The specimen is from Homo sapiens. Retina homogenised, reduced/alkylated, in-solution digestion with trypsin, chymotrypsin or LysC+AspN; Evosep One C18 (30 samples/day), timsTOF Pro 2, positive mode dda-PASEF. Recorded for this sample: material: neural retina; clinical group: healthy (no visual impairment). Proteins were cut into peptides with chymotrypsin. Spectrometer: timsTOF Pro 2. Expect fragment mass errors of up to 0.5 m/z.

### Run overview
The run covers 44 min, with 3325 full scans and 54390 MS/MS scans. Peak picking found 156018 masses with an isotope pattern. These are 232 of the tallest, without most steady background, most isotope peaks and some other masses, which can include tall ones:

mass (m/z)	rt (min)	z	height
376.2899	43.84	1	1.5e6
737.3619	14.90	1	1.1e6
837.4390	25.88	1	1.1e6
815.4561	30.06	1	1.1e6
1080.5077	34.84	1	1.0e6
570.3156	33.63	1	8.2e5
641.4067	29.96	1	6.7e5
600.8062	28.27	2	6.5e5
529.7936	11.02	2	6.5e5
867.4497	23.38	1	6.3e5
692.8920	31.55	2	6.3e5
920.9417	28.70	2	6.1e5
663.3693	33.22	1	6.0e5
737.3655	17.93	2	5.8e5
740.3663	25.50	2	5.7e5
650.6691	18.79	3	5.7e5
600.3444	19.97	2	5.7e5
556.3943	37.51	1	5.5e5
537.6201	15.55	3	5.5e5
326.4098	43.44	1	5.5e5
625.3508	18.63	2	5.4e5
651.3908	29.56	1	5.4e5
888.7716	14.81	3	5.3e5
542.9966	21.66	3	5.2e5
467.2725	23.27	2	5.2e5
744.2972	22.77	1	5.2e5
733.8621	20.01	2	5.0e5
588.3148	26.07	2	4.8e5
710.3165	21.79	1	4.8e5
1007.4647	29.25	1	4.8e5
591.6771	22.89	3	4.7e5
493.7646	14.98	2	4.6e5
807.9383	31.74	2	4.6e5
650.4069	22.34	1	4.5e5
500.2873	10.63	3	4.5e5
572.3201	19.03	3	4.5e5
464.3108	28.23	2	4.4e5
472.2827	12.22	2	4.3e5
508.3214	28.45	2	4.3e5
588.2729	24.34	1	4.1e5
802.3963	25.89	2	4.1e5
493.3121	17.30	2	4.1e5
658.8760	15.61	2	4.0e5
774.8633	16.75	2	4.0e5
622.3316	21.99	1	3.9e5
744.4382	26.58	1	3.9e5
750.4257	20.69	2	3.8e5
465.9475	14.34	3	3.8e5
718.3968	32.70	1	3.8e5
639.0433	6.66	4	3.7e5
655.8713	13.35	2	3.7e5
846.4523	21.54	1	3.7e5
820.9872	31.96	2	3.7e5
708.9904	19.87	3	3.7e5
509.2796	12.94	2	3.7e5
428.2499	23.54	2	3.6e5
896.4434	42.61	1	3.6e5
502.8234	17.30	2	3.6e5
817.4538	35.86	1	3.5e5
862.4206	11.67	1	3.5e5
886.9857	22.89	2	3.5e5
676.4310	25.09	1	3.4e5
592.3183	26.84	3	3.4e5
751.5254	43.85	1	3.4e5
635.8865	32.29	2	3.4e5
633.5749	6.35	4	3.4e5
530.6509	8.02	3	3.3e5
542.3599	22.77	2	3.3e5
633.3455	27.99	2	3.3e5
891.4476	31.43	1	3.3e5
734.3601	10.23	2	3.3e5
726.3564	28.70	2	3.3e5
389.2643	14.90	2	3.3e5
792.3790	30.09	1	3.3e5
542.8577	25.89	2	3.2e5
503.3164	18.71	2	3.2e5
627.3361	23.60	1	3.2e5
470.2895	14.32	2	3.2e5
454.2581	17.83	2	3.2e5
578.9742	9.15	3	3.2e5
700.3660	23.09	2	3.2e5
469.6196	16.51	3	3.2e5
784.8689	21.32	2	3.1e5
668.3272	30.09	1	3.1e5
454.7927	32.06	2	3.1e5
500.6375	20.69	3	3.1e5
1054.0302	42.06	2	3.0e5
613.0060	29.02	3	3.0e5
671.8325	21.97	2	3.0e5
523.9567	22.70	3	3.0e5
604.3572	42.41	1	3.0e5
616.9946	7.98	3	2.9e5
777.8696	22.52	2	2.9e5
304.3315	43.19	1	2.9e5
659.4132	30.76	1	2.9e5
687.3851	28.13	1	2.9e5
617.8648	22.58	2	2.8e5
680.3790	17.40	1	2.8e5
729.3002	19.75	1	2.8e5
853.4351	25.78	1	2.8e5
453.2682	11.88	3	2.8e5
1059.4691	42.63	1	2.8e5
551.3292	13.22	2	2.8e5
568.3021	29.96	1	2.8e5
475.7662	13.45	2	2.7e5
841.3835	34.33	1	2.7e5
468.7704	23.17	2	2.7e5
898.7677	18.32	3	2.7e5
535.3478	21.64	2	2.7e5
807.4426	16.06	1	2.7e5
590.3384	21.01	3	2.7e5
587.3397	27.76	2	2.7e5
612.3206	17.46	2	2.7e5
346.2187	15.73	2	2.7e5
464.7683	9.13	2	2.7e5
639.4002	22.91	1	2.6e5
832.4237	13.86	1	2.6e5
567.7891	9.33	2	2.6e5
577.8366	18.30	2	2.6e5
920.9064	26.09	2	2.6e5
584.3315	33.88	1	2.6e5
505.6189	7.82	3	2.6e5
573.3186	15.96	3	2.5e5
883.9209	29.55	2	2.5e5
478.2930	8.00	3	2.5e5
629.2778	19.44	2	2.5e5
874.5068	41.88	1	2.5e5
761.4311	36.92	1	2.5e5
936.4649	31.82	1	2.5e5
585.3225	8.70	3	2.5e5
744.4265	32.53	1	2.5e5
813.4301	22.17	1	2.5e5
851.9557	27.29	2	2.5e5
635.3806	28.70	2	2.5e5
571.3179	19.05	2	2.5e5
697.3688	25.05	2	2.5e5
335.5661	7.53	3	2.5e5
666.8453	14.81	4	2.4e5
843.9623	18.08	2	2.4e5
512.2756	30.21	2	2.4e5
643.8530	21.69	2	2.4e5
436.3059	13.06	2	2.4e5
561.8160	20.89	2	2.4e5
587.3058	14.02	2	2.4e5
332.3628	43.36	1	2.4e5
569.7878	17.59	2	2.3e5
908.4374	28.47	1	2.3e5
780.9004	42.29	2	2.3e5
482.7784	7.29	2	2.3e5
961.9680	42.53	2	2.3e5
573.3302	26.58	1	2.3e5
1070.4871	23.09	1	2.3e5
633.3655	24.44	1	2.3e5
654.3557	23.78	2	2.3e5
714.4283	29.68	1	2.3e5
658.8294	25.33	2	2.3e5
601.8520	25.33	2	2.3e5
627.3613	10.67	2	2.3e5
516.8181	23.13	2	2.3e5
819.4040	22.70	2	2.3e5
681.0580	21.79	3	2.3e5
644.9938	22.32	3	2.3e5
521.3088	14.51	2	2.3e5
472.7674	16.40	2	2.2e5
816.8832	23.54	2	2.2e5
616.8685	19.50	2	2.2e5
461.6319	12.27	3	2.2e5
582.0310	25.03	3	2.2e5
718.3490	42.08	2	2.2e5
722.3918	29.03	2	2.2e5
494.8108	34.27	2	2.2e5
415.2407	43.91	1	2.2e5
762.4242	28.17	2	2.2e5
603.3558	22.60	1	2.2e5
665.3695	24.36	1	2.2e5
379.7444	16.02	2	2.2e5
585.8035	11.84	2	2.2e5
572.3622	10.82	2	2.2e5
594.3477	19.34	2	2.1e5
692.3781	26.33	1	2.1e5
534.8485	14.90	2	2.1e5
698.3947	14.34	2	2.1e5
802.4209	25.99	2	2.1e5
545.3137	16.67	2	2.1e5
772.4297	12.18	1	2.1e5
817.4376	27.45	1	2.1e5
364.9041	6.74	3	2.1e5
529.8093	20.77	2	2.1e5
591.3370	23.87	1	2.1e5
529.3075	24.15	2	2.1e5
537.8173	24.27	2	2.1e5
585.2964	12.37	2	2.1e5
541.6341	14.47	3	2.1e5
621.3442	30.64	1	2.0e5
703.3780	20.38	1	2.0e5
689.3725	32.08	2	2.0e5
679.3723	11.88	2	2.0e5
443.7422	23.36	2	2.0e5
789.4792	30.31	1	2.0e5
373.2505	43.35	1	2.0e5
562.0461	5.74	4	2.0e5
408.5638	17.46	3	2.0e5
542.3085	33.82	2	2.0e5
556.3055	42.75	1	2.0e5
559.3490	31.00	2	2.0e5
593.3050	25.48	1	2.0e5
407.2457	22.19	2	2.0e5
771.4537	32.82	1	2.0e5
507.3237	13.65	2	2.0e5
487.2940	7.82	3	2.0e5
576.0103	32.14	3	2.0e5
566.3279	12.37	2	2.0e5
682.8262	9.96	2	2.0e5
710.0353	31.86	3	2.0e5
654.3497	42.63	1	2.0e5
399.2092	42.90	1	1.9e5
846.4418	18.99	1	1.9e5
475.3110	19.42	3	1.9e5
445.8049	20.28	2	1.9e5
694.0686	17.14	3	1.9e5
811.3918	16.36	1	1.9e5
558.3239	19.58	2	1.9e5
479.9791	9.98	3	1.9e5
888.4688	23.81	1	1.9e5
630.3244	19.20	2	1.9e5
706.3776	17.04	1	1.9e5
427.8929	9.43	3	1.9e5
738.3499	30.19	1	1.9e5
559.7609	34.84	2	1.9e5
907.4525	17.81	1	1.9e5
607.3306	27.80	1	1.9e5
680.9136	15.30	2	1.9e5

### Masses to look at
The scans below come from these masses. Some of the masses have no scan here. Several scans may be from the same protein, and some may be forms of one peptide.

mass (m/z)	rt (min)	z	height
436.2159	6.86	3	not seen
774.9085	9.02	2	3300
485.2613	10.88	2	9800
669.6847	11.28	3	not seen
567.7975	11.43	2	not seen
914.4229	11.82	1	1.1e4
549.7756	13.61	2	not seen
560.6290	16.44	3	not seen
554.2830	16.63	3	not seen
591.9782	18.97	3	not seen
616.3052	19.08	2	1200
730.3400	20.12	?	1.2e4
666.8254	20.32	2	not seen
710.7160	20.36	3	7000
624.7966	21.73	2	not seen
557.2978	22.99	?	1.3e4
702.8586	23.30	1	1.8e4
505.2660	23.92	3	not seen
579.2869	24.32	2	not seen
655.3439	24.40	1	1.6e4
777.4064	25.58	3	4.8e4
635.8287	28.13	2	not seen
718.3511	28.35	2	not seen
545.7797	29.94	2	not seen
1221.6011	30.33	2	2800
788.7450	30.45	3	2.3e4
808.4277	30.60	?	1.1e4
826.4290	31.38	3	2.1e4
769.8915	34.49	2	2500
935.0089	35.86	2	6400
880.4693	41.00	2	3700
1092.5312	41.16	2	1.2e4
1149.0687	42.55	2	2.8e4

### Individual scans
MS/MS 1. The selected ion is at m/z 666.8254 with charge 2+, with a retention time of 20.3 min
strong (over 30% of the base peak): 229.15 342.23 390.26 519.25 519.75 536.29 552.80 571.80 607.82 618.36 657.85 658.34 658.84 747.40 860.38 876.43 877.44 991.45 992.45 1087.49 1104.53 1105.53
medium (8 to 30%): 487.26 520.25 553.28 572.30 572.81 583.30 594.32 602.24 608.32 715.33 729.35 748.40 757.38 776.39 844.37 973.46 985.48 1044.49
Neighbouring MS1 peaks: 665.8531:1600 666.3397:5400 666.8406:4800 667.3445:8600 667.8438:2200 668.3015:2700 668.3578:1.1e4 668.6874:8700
Best hit: VELDEEEVKAAT
Confidence: 99%
Ion assignments: 229.15 (b(2)); 342.23 (b(3)); 390.26 (y(4)); 487.26 (y(9)-H2O 2+); 536.29 (b(9) 2+); 552.80 (y(10) 2+); 571.80 (b(10) 2+); 608.32 (y(11)-H2O 2+); 618.36 (y(6)); 657.85 (p-H2O 2+); 715.33 (b(6)); 729.35 (y(7)-H2O); 747.40 (y(7)); 748.40 (y(7) M+1); 844.37 (b(7)); 876.43 (y(8)); 877.44 (y(8) M+1); 973.46 (y(9)-H2O); 991.45 (y(9)); 992.45 (y(9) M+1); 1104.53 (y(10)); 1105.53 (y(10) M+1)

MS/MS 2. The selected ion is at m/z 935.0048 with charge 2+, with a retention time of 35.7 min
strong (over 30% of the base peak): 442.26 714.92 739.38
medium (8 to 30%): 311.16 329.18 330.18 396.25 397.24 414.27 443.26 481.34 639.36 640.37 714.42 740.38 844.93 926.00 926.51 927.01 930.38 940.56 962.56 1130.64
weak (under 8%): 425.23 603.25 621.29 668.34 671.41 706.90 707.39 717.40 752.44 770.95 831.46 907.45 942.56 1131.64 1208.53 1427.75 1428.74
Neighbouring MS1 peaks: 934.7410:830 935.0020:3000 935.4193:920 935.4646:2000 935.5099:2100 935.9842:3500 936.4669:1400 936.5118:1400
Best hit: QEALPEAPAPLLPHITAT
Confidence: 90%
Ion assignments: 311.16 (b(3)-H2O); 329.18 (b(3)); 414.27 (a(4)); 425.23 (b(4)-NH3); 442.26 (b(4)); 443.26 (b(4) M+1); 621.29 (y(6)-H2O); 639.36 (y(6)); 640.37 (a(6)); 668.34 (b(6)); 714.42 (y(14) 2+); 739.38 (b(7)); 740.38 (b(7) M+1); 752.44 (y(7)); 770.95 (y(15) 2+); 907.45 (b(9)); 926.00 (p-H2O 2+); 962.56 (y(9)); 1130.64 (y(11)); 1131.64 (y(11) M+1); 1427.75 (y(14)); 1428.74 (y(14) M+1)

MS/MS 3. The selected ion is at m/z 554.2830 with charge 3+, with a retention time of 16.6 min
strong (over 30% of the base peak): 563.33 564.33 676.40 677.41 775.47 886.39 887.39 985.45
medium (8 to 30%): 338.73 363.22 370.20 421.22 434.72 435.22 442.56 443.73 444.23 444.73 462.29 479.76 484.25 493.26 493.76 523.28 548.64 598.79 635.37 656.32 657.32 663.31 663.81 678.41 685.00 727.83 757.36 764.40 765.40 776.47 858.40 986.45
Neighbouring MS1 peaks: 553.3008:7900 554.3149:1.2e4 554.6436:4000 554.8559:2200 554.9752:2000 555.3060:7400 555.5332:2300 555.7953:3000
Best hit: GTREPDTEVITVEKS
Confidence: 99%
Ion assignments: 338.73 (y(6) 2+); 363.22 (y(3)); 370.20 (b(7)-H2O 2+); 434.72 (b(8)-H2O 2+); 443.73 (b(8) 2+ or y(8)-H2O 2+); 462.29 (y(4)); 484.25 (b(9)-H2O 2+); 493.26 (b(9) 2+); 523.28 (b(5)-H2O); 548.64 (p-H2O 3+); 563.33 (y(5)); 564.33 (y(5) M+1); 656.32 (b(6)); 657.32 (b(6) M+1); 676.40 (y(6)); 677.41 (y(6) M+1); 757.36 (b(7)); 775.47 (y(7)); 776.47 (y(7) M+1); 886.39 (b(8)); 887.39 (b(8) M+1); 985.45 (b(9)); 986.45 (b(9) M+1)

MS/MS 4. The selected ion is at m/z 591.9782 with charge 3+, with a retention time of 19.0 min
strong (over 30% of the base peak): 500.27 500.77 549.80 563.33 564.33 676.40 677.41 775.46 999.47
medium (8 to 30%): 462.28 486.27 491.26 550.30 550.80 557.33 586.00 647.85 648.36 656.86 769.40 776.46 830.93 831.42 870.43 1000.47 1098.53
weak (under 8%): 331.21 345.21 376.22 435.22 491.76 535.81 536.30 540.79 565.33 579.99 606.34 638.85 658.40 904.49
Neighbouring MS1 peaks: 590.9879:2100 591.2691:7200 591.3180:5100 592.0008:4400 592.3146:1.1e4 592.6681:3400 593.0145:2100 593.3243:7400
Compared with scan 3, the neutral mass is about 113.09 Da heavier. The peaks in common include that scan's y(4), y(5), y(6) and y(7). Moved by the same mass, divided by the ion's charge: scan 3's b(6) to 769.40 (b(7) here), b(7) to 870.43 (b(8) here), b(8) to 999.47 (b(9) here), b(9) to 1098.53 (b(10) here), b(9) 2+ to 549.80 (b(10) 2+ here).
Best hit: LGTREPDTEVITVEKS
Confidence: 99%
Ion assignments: 345.21 (y(3)-H2O); 462.28 (y(4)); 491.26 (b(9)-H2O 2+); 500.27 (b(9) 2+); 540.79 (b(10)-H2O 2+); 549.80 (b(10) 2+); 557.33 (b(5)); 563.33 (y(5)); 564.33 (y(5) M+1); 586.00 (p-H2O 3+); 606.34 (b(11) 2+); 647.85 (b(12)-H2O 2+); 656.86 (b(12) 2+); 658.40 (y(6)-H2O); 676.40 (y(6)); 677.41 (y(6) M+1); 769.40 (b(7)); 775.46 (y(7)); 776.46 (y(7) M+1); 830.93 (y(15) 2+); 870.43 (b(8)); 904.49 (y(8)); 999.47 (b(9)); 1000.47 (b(9) M+1); 1098.53 (b(10))

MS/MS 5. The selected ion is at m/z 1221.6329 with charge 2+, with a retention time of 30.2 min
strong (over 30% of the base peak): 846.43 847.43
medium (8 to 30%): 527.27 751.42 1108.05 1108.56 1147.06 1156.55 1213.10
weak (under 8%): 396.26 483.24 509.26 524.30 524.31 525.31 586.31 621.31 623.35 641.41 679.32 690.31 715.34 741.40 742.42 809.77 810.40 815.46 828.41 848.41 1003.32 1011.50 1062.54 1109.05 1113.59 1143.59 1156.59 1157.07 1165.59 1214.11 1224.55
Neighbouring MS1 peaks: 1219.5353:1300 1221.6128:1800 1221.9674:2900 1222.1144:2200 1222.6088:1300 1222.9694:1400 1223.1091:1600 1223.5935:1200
Best hit: LNPAQNLPHVASSPAVPQEATSTL
Confidence: 99%
Ion assignments: 396.26 (b(4)); 524.31 (b(5)); 751.42 (b(7)); 828.41 (y(8)-H2O); 846.43 (y(8)); 847.43 (y(8) M+1); 1108.56 (y(22) 2+); 1113.59 (y(11)); 1147.06 (b(23)-H2O 2+)

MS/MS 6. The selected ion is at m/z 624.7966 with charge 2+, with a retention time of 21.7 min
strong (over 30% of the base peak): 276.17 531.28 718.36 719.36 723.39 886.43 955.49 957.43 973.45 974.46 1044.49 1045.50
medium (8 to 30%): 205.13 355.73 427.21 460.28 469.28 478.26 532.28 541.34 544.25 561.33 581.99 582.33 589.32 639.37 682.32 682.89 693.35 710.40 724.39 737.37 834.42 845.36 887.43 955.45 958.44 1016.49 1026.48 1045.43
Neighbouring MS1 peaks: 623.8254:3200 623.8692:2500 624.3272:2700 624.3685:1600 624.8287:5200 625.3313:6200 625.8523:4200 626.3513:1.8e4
Best hit: KYPAEEPASAW
Confidence: 99%
Ion assignments: 205.13 (y(1)); 276.17 (y(2)); 460.28 (b(4)); 531.28 (y(5)); 561.33 (a(5)); 589.32 (b(5)); 718.36 (b(6)); 719.36 (b(6) M+1); 886.43 (b(8)); 887.43 (b(8) M+1); 955.49 (b(9)-H2O); 957.43 (y(9)); 958.44 (y(9) M+1); 973.45 (b(9)); 1016.49 (a(10)); 1026.48 (b(10)-H2O); 1044.49 (b(10)); 1045.43 (b(10) M+1)

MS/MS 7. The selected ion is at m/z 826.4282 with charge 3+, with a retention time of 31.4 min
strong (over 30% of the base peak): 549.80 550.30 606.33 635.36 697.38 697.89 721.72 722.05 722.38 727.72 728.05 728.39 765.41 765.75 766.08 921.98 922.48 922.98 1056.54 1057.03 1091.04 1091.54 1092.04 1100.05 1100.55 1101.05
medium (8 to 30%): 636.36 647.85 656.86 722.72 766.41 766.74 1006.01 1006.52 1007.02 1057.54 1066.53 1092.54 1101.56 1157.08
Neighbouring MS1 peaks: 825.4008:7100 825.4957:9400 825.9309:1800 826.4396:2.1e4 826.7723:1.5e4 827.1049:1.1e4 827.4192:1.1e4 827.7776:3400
Against scan 4, this peptide measures about 703.35 Da heavier. Shared peaks include that scan's b(10) 2+, b(11) 2+ and b(12) 2+.
Best hit: LGTREPDTEVITVEKSSPATSLF
Confidence: 90%
Ion assignments: 549.80 (b(10) 2+); 606.33 (b(11) 2+); 635.36 (y(6)); 656.86 (b(12) 2+); 722.38 (y(7)); 921.98 (b(17) 2+); 1006.01 (b(19) 2+); 1057.03 (b(20) 2+); 1066.53 (y(10)); 1100.05 (b(21) 2+); 1157.08 (b(22) 2+)

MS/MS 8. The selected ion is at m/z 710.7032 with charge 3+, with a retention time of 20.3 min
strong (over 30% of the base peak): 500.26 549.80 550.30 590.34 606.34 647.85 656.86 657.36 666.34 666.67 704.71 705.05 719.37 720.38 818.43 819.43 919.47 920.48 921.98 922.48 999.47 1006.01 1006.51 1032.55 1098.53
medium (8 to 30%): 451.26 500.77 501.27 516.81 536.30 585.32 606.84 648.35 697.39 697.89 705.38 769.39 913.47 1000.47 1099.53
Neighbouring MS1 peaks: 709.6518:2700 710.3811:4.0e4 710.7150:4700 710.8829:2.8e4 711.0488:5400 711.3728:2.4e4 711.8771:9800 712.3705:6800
Relative to scan 7, this peptide measures about 347.17 Da lighter. Recurring here: scan 7's b(10) 2+, b(11) 2+, b(12) 2+ and b(17) 2+. Moved by the same mass: scan 7's y(10) to 719.37 (y(7) here).
Best hit: LGTREPDTEVITVEKSSPAT
Confidence: 90%
Ion assignments: 500.26 (b(9) 2+); 516.81 (y(10) 2+); 549.80 (b(10) 2+); 590.34 (y(6)); 606.34 (b(11) 2+); 656.86 (b(12) 2+); 697.39 (b(13)-H2O 2+); 705.05 (p-H2O 3+); 719.37 (y(7)); 720.38 (y(7) M+1); 769.39 (b(7)); 818.43 (y(8)); 819.43 (y(8) M+1); 919.47 (y(9)); 920.48 (y(9) M+1); 921.98 (b(17) 2+); 999.47 (b(9)); 1000.47 (b(9) M+1); 1006.51 (b(19) 2+); 1032.55 (y(10)); 1098.53 (b(10)); 1099.53 (b(10) M+1)

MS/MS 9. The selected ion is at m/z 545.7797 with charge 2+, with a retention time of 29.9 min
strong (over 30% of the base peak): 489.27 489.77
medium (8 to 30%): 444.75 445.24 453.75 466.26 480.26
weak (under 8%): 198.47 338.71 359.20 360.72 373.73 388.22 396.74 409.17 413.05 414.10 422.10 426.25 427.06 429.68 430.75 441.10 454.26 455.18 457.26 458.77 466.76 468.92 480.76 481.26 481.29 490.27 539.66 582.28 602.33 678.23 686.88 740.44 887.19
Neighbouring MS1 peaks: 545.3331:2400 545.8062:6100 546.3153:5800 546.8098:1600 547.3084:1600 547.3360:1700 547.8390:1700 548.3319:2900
Best hit: no peptide assigned

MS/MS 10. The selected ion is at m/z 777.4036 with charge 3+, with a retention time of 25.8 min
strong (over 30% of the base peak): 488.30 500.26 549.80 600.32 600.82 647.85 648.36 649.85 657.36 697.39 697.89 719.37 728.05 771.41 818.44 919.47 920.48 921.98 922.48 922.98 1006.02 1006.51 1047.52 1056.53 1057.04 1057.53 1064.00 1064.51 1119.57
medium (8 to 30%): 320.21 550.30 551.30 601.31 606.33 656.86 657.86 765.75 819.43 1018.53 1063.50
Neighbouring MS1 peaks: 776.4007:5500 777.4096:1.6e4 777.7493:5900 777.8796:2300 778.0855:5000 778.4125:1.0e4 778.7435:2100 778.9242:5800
Against scan 7, the neutral mass is about 147.07 Da lighter. The peaks in common include that scan's b(10) 2+, b(11) 2+, b(12) 2+, b(17) 2+ and b(20) 2+. Shifted by that mass: scan 7's y(6) to 488.30 (y(5) here), y(10) to 919.47 (y(9) here).
Best hit: LGTREPDTEVITVEKSSPATSL
Confidence: 90%
Ion assignments: 320.21 (y(3)); 488.30 (y(5)); 500.26 (b(9) 2+); 549.80 (b(10) 2+); 606.33 (b(11) 2+); 656.86 (b(12) 2+); 657.86 (y(13)-NH3 2+ or y(13)-H2O 2+); 919.47 (y(9)); 920.48 (y(9) M+1); 921.98 (b(17) 2+); 1006.51 (b(19) 2+); 1018.53 (y(10)); 1057.04 (b(20) 2+); 1119.57 (y(11))

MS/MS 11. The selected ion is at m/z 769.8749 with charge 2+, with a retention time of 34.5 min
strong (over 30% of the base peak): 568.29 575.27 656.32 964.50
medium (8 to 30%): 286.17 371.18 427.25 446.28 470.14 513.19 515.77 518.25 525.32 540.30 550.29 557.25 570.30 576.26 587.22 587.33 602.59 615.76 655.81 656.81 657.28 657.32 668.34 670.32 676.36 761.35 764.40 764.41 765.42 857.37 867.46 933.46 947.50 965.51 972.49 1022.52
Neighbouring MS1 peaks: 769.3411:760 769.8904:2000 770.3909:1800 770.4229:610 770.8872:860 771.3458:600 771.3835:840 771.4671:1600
Best hit: HTESLPVSLGPESW
Confidence: 90%
Ion assignments: 427.25 (a(4)); 518.25 (y(4)); 540.30 (a(5)); 550.29 (b(5)-H2O); 557.25 (y(5)-H2O); 568.29 (b(5)); 575.27 (y(5)); 576.26 (y(5) M+1); 670.32 (y(6)-H2O); 764.41 (b(7)); 765.42 (b(7) M+1); 964.50 (b(9)); 965.51 (b(9) M+1)

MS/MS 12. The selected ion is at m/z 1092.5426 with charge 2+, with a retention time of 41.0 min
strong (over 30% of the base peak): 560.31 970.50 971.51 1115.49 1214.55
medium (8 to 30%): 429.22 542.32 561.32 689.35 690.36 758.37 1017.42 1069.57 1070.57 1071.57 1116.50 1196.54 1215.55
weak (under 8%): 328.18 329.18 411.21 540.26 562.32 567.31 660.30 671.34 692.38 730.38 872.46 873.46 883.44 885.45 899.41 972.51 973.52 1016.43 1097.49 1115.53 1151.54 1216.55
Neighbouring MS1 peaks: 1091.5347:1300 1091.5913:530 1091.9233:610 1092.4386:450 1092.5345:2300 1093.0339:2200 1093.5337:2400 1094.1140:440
Best hit: TTEPTEVEEVVPALEPTETL
Confidence: 90%
Ion assignments: 411.21 (b(4)-H2O); 429.22 (b(4)); 542.32 (y(5)-H2O); 560.31 (y(5)); 671.34 (y(6)-H2O); 689.35 (y(6)); 690.36 (y(6) M+1); 730.38 (a(7)); 758.37 (b(7)); 873.46 (y(8)); 970.50 (y(9)); 971.51 (y(9) M+1); 1016.43 (b(9)); 1069.57 (y(10)); 1070.57 (y(10) M+1); 1097.49 (b(10)-H2O); 1115.49 (b(10)); 1196.54 (b(11)-H2O); 1214.55 (b(11)); 1215.55 (b(11) M+1)

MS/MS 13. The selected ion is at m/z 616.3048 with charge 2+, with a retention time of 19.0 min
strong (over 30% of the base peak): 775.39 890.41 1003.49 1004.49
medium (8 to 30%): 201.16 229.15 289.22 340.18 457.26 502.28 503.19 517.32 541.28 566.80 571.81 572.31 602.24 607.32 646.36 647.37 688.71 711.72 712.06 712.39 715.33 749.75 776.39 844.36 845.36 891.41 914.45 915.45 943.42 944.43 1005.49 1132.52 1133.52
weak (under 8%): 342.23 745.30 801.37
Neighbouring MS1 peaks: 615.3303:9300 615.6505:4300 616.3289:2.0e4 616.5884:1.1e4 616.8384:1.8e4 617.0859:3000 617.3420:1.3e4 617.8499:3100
Relative to scan 1, this peptide measures about 101.04 Da lighter. The peaks in common include scan 1's b(2), b(3), b(6), b(7) and b(10) 2+. Moved by the same mass: that scan's y(4) to 289.22 (y(3) here), y(6) to 517.32 (y(5) here), y(7) to 646.36 (y(6) here), y(8) to 775.39 (y(7) here), y(9) to 890.41 (y(8) here).
Best hit: VELDEEEVKAA
Confidence: 99%
Ion assignments: 201.16 (a(2)); 229.15 (b(2)); 289.22 (y(3)); 342.23 (b(3)); 457.26 (b(4)); 502.28 (y(9) 2+); 517.32 (y(5)); 566.80 (y(10) 2+); 571.81 (b(10) 2+); 607.32 (p-H2O 2+); 646.36 (y(6)); 647.37 (y(6) M+1); 715.33 (b(6)); 775.39 (y(7)); 776.39 (y(7) M+1); 844.36 (b(7)); 890.41 (y(8)); 891.41 (y(8) M+1); 943.42 (b(8)); 1003.49 (y(9)); 1004.49 (y(9) M+1); 1132.52 (y(10)); 1133.52 (y(10) M+1)

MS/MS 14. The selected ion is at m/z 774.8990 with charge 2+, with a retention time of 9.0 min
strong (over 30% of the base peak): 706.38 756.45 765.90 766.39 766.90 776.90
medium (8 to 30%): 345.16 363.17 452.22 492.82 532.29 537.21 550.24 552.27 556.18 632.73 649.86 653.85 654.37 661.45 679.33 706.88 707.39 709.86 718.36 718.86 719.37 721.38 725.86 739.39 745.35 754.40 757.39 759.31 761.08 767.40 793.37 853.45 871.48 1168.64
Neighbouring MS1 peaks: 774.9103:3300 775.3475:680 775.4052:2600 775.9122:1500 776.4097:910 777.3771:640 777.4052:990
Best hit: HNEAQVNPERKNL
Confidence: 90%
Ion assignments: 363.17 (b(3)-H2O); 452.22 (b(4)); 552.27 (a(5)); 661.45 (b(6)-H2O); 679.33 (b(6)); 706.38 (y(12) 2+); 739.39 (y(6)-NH3); 756.45 (y(6)); 757.39 (y(6) M+1); 765.90 (p-H2O 2+); 793.37 (b(7)); 853.45 (y(7)-NH3); 1168.64 (y(10))

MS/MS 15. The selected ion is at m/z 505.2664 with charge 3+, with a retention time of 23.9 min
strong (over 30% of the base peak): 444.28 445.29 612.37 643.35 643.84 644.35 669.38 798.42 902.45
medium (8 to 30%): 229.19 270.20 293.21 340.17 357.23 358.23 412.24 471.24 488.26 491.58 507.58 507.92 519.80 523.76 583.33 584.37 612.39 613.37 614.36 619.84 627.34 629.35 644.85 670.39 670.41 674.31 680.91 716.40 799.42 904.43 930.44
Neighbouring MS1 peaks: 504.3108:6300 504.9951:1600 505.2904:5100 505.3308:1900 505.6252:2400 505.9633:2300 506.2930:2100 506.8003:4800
Best hit: SRLSPAGEMKPMPL
Confidence: 99%
Ion assignments: 229.19 (y(2)); 293.21 (y(5) 2+); 340.17 (b(3)-NH3); 357.23 (b(3)); 444.28 (b(4)); 445.29 (b(4) M+1); 584.37 (a(6)); 612.37 (b(6)); 643.35 (b(12) 2+); 669.38 (b(7)); 670.39 (b(7) M+1); 716.40 (y(6)); 798.42 (b(8)); 799.42 (b(8) M+1); 902.45 (y(8))

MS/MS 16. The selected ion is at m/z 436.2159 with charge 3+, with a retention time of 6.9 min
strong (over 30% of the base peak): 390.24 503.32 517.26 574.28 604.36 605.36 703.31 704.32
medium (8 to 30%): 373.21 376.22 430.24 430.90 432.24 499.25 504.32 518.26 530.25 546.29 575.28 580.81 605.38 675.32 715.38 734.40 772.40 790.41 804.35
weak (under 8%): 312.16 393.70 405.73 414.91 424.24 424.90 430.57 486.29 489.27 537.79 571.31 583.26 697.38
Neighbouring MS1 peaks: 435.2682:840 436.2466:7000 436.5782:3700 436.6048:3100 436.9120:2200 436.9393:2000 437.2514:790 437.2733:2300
Best hit: GDRSTGETIRSQ
Confidence: 99%
Ion assignments: 312.16 (b(3)-NH3); 390.24 (y(3)); 393.70 (b(8)-H2O 2+); 430.24 (p-H2O 3+); 486.29 (y(4)-NH3); 489.27 (a(5)); 499.25 (b(5)-H2O); 503.32 (y(4)); 504.32 (y(4) M+1); 517.26 (b(5)); 518.26 (b(5) M+1); 574.28 (b(6)); 575.28 (b(6) M+1); 580.81 (b(11) 2+); 604.36 (y(5)); 605.36 (y(5) M+1); 703.31 (b(7)); 704.32 (b(7) M+1); 715.38 (y(6)-H2O); 772.40 (y(7)-H2O); 790.41 (y(7)); 804.35 (b(8))

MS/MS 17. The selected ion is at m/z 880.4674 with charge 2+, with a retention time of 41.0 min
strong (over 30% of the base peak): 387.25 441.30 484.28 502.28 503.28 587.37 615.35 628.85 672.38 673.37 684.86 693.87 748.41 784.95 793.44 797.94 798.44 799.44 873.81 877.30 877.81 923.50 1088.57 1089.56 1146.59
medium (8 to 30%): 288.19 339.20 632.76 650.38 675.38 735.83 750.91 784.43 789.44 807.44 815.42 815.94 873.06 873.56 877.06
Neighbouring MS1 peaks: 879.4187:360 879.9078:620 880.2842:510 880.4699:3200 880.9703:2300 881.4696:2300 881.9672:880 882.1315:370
Best hit: SSLVDLGPPLMEKQVF
Confidence: 99%
Ion assignments: 288.19 (b(3)); 387.25 (b(4)); 484.28 (b(5)-H2O); 502.28 (b(5)); 587.37 (a(6)); 615.35 (b(6)); 650.38 (y(5)); 672.38 (b(7)); 673.37 (b(7) M+1); 675.38 (b(13)-H2O 2+); 748.41 (b(14) 2+); 784.43 (y(14)-H2O 2+); 793.44 (y(14) 2+); 797.94 (b(15) 2+); 1088.57 (y(9)); 1089.56 (y(9) M+1)

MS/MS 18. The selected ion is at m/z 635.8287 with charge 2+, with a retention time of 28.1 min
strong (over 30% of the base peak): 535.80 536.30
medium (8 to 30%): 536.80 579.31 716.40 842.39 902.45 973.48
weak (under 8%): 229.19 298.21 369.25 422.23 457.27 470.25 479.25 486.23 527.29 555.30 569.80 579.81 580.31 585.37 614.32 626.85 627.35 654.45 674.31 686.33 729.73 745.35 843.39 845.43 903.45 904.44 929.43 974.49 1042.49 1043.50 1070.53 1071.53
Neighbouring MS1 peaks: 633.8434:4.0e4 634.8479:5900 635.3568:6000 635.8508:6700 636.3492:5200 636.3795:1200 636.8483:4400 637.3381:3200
Relative to scan 15, the neutral mass is about 243.13 Da lighter. Shared peaks include scan 15's y(2), y(6) and y(8). Moved by the same mass: that scan's b(6) to 369.25 (b(4) here), b(8) to 555.30 (b(6) here).
Best hit: LSPAGEMKPMPL
Confidence: 99%
Ion assignments: 229.19 (y(2)); 298.21 (b(3)); 369.25 (b(4)); 457.27 (y(4)); 535.80 (y(10) 2+); 555.30 (b(6)); 579.31 (y(11) 2+); 585.37 (y(5)); 626.85 (p-H2O 2+); 686.33 (b(7)); 716.40 (y(6)); 845.43 (y(7)); 902.45 (y(8)); 903.45 (y(8) M+1); 973.48 (y(9)); 974.49 (y(9) M+1); 1042.49 (b(10)); 1070.53 (y(10))

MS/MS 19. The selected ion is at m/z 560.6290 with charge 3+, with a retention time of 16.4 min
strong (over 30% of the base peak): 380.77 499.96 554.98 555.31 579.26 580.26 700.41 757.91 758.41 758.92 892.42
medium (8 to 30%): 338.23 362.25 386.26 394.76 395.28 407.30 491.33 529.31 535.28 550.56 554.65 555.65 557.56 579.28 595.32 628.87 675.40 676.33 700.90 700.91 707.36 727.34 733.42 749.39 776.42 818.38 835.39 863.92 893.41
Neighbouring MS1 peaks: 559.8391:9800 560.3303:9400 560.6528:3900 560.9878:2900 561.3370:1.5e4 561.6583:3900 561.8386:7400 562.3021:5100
Best hit: KAKYPSLGQKPGGSDF
Confidence: 99%
Ion assignments: 338.23 (b(6) 2+); 394.76 (b(7) 2+); 491.33 (b(4)); 554.98 (p-H2O 3+); 579.26 (y(6)); 595.32 (y(12) 2+); 675.40 (b(6)); 676.33 (b(6) M+1); 700.41 (b(14) 2+); 707.36 (y(7)); 757.91 (b(15) 2+); 776.42 (y(15) 2+); 818.38 (y(8)-NH3); 835.39 (y(8)); 892.42 (y(9)); 893.41 (y(9) M+1)

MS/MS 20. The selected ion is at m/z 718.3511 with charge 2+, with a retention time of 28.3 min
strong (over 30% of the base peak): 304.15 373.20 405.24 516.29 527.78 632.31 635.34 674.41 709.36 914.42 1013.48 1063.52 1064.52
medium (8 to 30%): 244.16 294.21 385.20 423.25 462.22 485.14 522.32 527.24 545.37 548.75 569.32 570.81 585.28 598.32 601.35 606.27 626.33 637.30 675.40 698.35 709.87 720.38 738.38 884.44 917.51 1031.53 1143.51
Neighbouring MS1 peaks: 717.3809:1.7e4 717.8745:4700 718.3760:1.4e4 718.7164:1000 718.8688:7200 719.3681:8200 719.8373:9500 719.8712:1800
Best hit: [+42.0106]-SDKPDLSEVEKF
Confidence: 99%
Ion assignments: 294.21 (y(2)); 373.20 (b(3)); 405.24 (y(3)-H2O); 423.25 (y(3)); 522.32 (y(4)); 585.28 (b(5)); 698.35 (b(6)); 709.36 (p-H2O 2+); 720.38 (y(6)-H2O); 738.38 (y(6)); 914.42 (b(8)); 1013.48 (b(9)); 1063.52 (y(9)); 1064.52 (y(9) M+1)

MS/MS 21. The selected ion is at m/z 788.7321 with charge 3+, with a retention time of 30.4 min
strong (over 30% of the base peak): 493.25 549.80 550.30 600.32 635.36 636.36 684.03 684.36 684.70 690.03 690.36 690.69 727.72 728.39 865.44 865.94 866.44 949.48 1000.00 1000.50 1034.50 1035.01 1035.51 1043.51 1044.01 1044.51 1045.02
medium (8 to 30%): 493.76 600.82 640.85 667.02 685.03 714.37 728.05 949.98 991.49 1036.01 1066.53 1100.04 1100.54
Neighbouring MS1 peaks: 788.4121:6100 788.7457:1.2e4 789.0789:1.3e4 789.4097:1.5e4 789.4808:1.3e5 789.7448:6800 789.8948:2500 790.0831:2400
Against scan 7, the neutral mass is about 113.09 Da lighter. Recurring here: that scan's y(6) and y(10). Shifted by that mass, divided by the ion's charge: scan 7's b(10) 2+ to 493.25 (b(9) 2+ here), b(11) 2+ to 549.80 (b(10) 2+ here), b(12) 2+ to 600.32 (b(11) 2+ here), b(17) 2+ to 865.44 (b(16) 2+ here), b(19) 2+ to 949.48 (b(18) 2+ here).
Best hit: GTREPDTEVITVEKSSPATSLF
Confidence: 90%
Ion assignments: 493.25 (b(9) 2+); 549.80 (b(10) 2+); 600.32 (b(11) 2+); 635.36 (y(6)); 636.36 (y(6) M+1); 640.85 (b(12)-H2O 2+); 667.02 (b(19) 3+); 690.36 (y(13) 2+); 714.37 (b(13) 2+); 865.44 (b(16) 2+); 949.48 (b(18) 2+); 991.49 (b(19)-NH3 2+ or b(19)-H2O 2+); 1000.00 (b(19) 2+); 1044.01 (b(20) 2+); 1066.53 (y(10)); 1100.54 (b(21) 2+)

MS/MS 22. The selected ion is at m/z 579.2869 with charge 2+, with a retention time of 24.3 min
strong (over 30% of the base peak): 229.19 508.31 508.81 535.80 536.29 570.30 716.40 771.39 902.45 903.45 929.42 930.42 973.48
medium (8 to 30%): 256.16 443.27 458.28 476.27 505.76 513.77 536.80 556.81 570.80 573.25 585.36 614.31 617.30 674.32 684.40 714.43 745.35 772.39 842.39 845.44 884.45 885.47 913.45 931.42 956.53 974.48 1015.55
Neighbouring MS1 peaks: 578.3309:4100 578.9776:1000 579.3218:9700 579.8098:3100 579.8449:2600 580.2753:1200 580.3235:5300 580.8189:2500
Relative to scan 18, the neutral mass is about 113.08 Da lighter. The peaks in common include scan 18's y(2), y(5), y(6), y(7), y(8), y(9) and y(10) 2+. Moved by the same mass: that scan's b(4) to 256.16 (b(3) here), b(7) to 573.25 (b(6) here), b(10) to 929.42 (b(9) here).
Best hit: SPAGEMKPMPL
Confidence: 99%
Ion assignments: 229.19 (y(2)); 256.16 (b(3)); 513.77 (b(10) 2+); 535.80 (y(10) 2+); 570.30 (p-H2O 2+); 573.25 (b(6)); 585.36 (y(5)); 684.40 (b(7)-NH3); 716.40 (y(6)); 845.44 (y(7)); 884.45 (y(8)-H2O); 885.47 (y(8)-NH3); 902.45 (y(8)); 903.45 (y(8) M+1); 929.42 (b(9)); 930.42 (b(9) M+1); 956.53 (y(9)-NH3); 973.48 (y(9)); 974.48 (y(9) M+1)

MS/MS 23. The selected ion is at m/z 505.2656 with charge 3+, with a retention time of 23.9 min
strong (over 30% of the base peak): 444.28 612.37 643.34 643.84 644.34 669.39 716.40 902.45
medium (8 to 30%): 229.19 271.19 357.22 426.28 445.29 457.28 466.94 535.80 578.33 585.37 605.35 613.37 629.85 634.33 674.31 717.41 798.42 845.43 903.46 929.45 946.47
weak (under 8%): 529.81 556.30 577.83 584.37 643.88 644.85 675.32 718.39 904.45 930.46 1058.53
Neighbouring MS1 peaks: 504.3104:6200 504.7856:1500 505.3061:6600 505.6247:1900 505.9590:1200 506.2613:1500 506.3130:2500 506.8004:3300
The same precursor as scan 15 and at about the same time. The peaks in common include that scan's b(4), b(6), b(7), b(8), b(12) 2+, y(2), y(6) and y(8).
Best hit: SRLSPAGEMKPMPL
Confidence: 99%
Ion assignments: 229.19 (y(2)); 271.19 (b(5) 2+); 357.22 (b(3)); 426.28 (b(4)-H2O); 444.28 (b(4)); 445.29 (b(4) M+1); 457.28 (y(4)); 535.80 (y(10) 2+); 577.83 (b(11) 2+); 584.37 (a(6)); 585.37 (y(5)); 612.37 (b(6)); 613.37 (b(6) M+1); 634.33 (b(12)-H2O 2+); 643.34 (b(12) 2+); 669.39 (b(7)); 716.40 (y(6)); 717.41 (y(6) M+1); 798.42 (b(8)); 845.43 (y(7)); 902.45 (y(8)); 903.46 (y(8) M+1); 929.45 (b(9)); 930.46 (b(9) M+1)

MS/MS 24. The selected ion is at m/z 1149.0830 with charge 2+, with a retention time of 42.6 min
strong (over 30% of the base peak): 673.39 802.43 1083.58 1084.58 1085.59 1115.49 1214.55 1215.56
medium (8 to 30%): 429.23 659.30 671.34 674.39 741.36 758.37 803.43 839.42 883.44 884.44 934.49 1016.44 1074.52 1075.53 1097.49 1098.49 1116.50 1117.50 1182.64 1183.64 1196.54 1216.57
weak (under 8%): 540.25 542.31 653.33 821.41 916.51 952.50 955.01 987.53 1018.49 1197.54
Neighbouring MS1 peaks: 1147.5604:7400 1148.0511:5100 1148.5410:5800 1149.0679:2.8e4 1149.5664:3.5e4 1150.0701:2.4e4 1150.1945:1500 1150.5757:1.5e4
Against scan 12, this peptide measures about 113.08 Da heavier. Shared peaks include that scan's b(4), b(7), b(9), b(10) and b(11). Moved by the same mass: that scan's y(5) to 673.39 (y(6) here), y(6) to 802.43 (y(7) here), y(9) to 1083.58 (y(10) here), y(10) to 1182.64 (y(11) here).
Best hit: TTEPTEVEEVVPALEPTETLL
Confidence: 90%
Ion assignments: 429.23 (b(4)); 659.30 (b(6)); 673.39 (y(6)); 674.39 (y(6) M+1); 741.36 (b(7)-NH3); 758.37 (b(7)); 802.43 (y(7)); 803.43 (y(7) M+1); 1016.44 (b(9)); 1083.58 (y(10)); 1097.49 (b(10)-H2O); 1115.49 (b(10)); 1116.50 (b(10) M+1); 1182.64 (y(11)); 1183.64 (y(11) M+1); 1196.54 (b(11)-H2O); 1197.54 (b(11)-H2O M+1); 1214.55 (b(11)); 1215.56 (b(11) M+1)

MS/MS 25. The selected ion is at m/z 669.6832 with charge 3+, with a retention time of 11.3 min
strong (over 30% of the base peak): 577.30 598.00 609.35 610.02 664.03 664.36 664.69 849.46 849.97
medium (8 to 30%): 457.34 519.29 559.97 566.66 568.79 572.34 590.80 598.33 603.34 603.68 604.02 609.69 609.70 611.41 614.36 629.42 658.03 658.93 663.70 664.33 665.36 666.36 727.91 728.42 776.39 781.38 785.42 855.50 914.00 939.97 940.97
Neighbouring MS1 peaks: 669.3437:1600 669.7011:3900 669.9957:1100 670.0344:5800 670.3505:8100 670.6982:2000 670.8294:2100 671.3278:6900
Best hit: KSKLATPEDKQDIDKQY
Confidence: 99%
Ion assignments: 457.34 (b(4)); 519.29 (y(8) 2+); 598.00 (y(15) 3+); 609.35 (b(16) 3+); 611.41 (b(6)-H2O); 629.42 (b(6)); 664.03 (p-H2O 3+); 666.36 (y(5)); 727.91 (b(13) 2+); 781.38 (y(6)); 785.42 (b(14) 2+); 849.46 (b(15) 2+); 855.50 (b(8)); 939.97 (y(16) 2+)

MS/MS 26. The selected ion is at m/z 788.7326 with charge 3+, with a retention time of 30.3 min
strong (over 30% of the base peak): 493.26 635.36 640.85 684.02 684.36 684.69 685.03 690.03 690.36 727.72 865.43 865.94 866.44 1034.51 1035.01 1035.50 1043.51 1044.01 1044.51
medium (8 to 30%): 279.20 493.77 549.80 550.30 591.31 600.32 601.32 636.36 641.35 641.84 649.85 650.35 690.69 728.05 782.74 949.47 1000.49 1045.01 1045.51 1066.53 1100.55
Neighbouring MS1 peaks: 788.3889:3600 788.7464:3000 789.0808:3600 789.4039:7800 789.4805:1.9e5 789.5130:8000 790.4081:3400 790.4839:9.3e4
Same precursor as scan 21 and at about the same time. Shared peaks include that scan's b(11) 2+, b(16) 2+, b(18) 2+, b(19) 2+, b(21) 2+, y(6), y(10) and y(13) 2+.
Best hit: GTREPDTEVITVEKSSPATSLF
Confidence: 90%
Ion assignments: 279.20 (y(2)); 493.26 (b(9) 2+); 549.80 (b(10) 2+); 591.31 (b(11)-H2O 2+); 600.32 (b(11) 2+); 635.36 (y(6)); 636.36 (y(6) M+1); 649.85 (b(12) 2+); 690.36 (y(13) 2+); 782.74 (p-H2O 3+); 865.43 (b(16) 2+); 949.47 (b(18) 2+); 1000.49 (b(19) 2+); 1043.51 (b(20) 2+); 1066.53 (y(10)); 1100.55 (b(21) 2+)

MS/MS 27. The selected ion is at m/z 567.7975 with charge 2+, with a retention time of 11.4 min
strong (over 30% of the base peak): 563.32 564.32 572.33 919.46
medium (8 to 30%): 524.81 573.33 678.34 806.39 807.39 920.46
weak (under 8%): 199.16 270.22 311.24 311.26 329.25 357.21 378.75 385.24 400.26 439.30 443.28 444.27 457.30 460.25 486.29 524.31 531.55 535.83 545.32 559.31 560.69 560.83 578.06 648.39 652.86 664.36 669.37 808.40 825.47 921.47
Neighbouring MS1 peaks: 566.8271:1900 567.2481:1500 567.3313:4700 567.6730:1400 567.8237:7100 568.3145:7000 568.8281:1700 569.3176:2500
Best hit: SKLQDPRQY
Confidence: 99%
Ion assignments: 199.16 (b(2)-NH3); 311.24 (b(3)-H2O); 329.25 (b(3)); 439.30 (b(4)-H2O); 457.30 (b(4)); 460.25 (y(7) 2+); 524.31 (y(8) 2+); 545.32 (y(4)-H2O); 563.32 (y(4)); 564.32 (y(4) M+1); 572.33 (b(5)); 573.33 (b(5) M+1); 669.37 (b(6)); 678.34 (y(5)); 806.39 (y(6)); 807.39 (y(6) M+1); 825.47 (b(7)); 919.46 (y(7)); 920.46 (y(7) M+1)

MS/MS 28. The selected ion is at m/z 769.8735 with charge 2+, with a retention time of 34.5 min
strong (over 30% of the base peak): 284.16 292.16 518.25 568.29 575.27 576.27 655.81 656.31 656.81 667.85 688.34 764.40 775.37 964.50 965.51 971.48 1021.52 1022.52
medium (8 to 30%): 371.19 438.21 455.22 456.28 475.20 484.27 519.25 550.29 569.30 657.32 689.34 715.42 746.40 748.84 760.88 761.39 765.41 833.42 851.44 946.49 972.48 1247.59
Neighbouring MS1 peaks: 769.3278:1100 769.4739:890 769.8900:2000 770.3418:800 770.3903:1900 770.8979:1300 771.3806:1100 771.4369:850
Same precursor as scan 11 and at about the same time. Shared peaks include that scan's b(5), b(7), b(9), y(4) and y(5).
Best hit: HTESLPVSLGPESW
Confidence: 99%
Ion assignments: 292.16 (y(2)); 438.21 (b(4)-NH3); 455.22 (b(4)); 518.25 (y(4)); 519.25 (y(4) M+1); 550.29 (b(5)-H2O); 568.29 (b(5)); 569.30 (b(5) M+1); 575.27 (y(5)); 576.27 (y(5) M+1); 667.85 (b(13) 2+); 688.34 (y(6)); 689.34 (y(6) M+1); 746.40 (b(7)-H2O); 760.88 (p-H2O 2+); 764.40 (b(7)); 765.41 (b(7) M+1); 775.37 (y(7)); 833.42 (b(8)-H2O); 851.44 (b(8)); 946.49 (b(9)-H2O); 964.50 (b(9)); 965.51 (b(9) M+1); 971.48 (y(9)); 972.48 (y(9) M+1); 1021.52 (b(10)); 1022.52 (b(10) M+1); 1247.59 (b(12))

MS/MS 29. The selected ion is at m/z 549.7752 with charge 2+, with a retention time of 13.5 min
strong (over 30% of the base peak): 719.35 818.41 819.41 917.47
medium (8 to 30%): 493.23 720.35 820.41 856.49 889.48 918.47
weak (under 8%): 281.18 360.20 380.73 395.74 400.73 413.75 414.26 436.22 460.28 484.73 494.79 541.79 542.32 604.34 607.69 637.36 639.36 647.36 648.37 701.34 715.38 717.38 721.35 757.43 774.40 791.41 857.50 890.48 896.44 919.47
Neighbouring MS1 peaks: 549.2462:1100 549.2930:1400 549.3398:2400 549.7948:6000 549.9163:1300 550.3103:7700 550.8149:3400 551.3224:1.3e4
Best hit: TTTRSGDVVY
Confidence: 99%
Ion assignments: 281.18 (y(2)); 460.28 (b(4)); 604.34 (b(6)); 639.36 (y(6)); 701.34 (b(7)-H2O); 719.35 (b(7)); 720.35 (b(7) M+1); 818.41 (b(8)); 819.41 (b(8) M+1); 889.48 (a(9)); 896.44 (y(8)); 917.47 (b(9)); 918.47 (b(9) M+1)

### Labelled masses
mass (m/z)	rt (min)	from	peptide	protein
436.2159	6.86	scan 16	GDRSTGETIRSQ	TCP1
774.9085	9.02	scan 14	HNEAQVNPERKNL	TCP1
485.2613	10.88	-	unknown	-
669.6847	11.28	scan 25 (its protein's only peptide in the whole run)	KSKLATPEDKQDIDKQY	SEPTIN5 (rests on one peptide)
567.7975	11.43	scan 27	SKLQDPRQY	KIAA1217
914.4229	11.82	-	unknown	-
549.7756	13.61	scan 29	TTTRSGDVVY	KIAA1217
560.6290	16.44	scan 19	KAKYPSLGQKPGGSDF	ENSA
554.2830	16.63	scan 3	GTREPDTEVITVEKS	BCL2L13
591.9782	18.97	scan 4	LGTREPDTEVITVEKS	BCL2L13
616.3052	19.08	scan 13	VELDEEEVKAA	BCL2L13
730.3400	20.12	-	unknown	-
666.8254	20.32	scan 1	VELDEEEVKAAT	BCL2L13
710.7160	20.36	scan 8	LGTREPDTEVITVEKSSPAT	BCL2L13
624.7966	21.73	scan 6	KYPAEEPASAW	KIAA1217
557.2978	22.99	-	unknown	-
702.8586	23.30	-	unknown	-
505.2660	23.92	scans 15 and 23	SRLSPAGEMKPMPL	BCL2L13
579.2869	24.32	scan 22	SPAGEMKPMPL	BCL2L13
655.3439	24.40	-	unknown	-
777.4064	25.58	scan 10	LGTREPDTEVITVEKSSPATSL	BCL2L13
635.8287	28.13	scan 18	LSPAGEMKPMPL	BCL2L13
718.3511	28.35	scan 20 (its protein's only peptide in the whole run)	[+42.0106]-SDKPDLSEVEKF	TMSB15A (rests on one peptide)
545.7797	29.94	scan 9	unknown	-
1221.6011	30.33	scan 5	LNPAQNLPHVASSPAVPQEATSTL	KIAA1217
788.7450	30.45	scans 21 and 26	GTREPDTEVITVEKSSPATSLF	BCL2L13
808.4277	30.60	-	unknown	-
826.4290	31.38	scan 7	LGTREPDTEVITVEKSSPATSLF	BCL2L13
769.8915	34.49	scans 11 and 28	HTESLPVSLGPESW	BCL2L13
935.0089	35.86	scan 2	QEALPEAPAPLLPHITAT	BCL2L13
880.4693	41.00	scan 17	SSLVDLGPPLMEKQVF	KIAA1217
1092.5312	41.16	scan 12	TTEPTEVEEVVPALEPTETL	BCL2L13
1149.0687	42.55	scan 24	TTEPTEVEEVVPALEPTETLL	BCL2L13

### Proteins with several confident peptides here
- Scans 1, 2, 3, 4, 7, 8, 10, 11, 12, 13, 15, 18, 21, 22, 23, 24, 26 and 28: 15 peptides of Bcl-2-like protein 13 (BCL2L13, Q9BXK5). These scans cover residues 263-276, 335-352, 355-409 and 441-454 of its 485 residues.
- Scans 5, 6, 17, 27 and 29: 5 peptides of Sickle tail protein homolog (KIAA1217, Q5T5P2). These scans cover residues 531-546, 904-927, 1063-1072, 1098-1108 and 1768-1776 of its 1943 residues.
- Scans 14 and 16: 2 peptides of T-complex protein 1 subunit alpha (TCP1, P17987). These scans cover residues 9-20 and 471-483 of its 556 residues.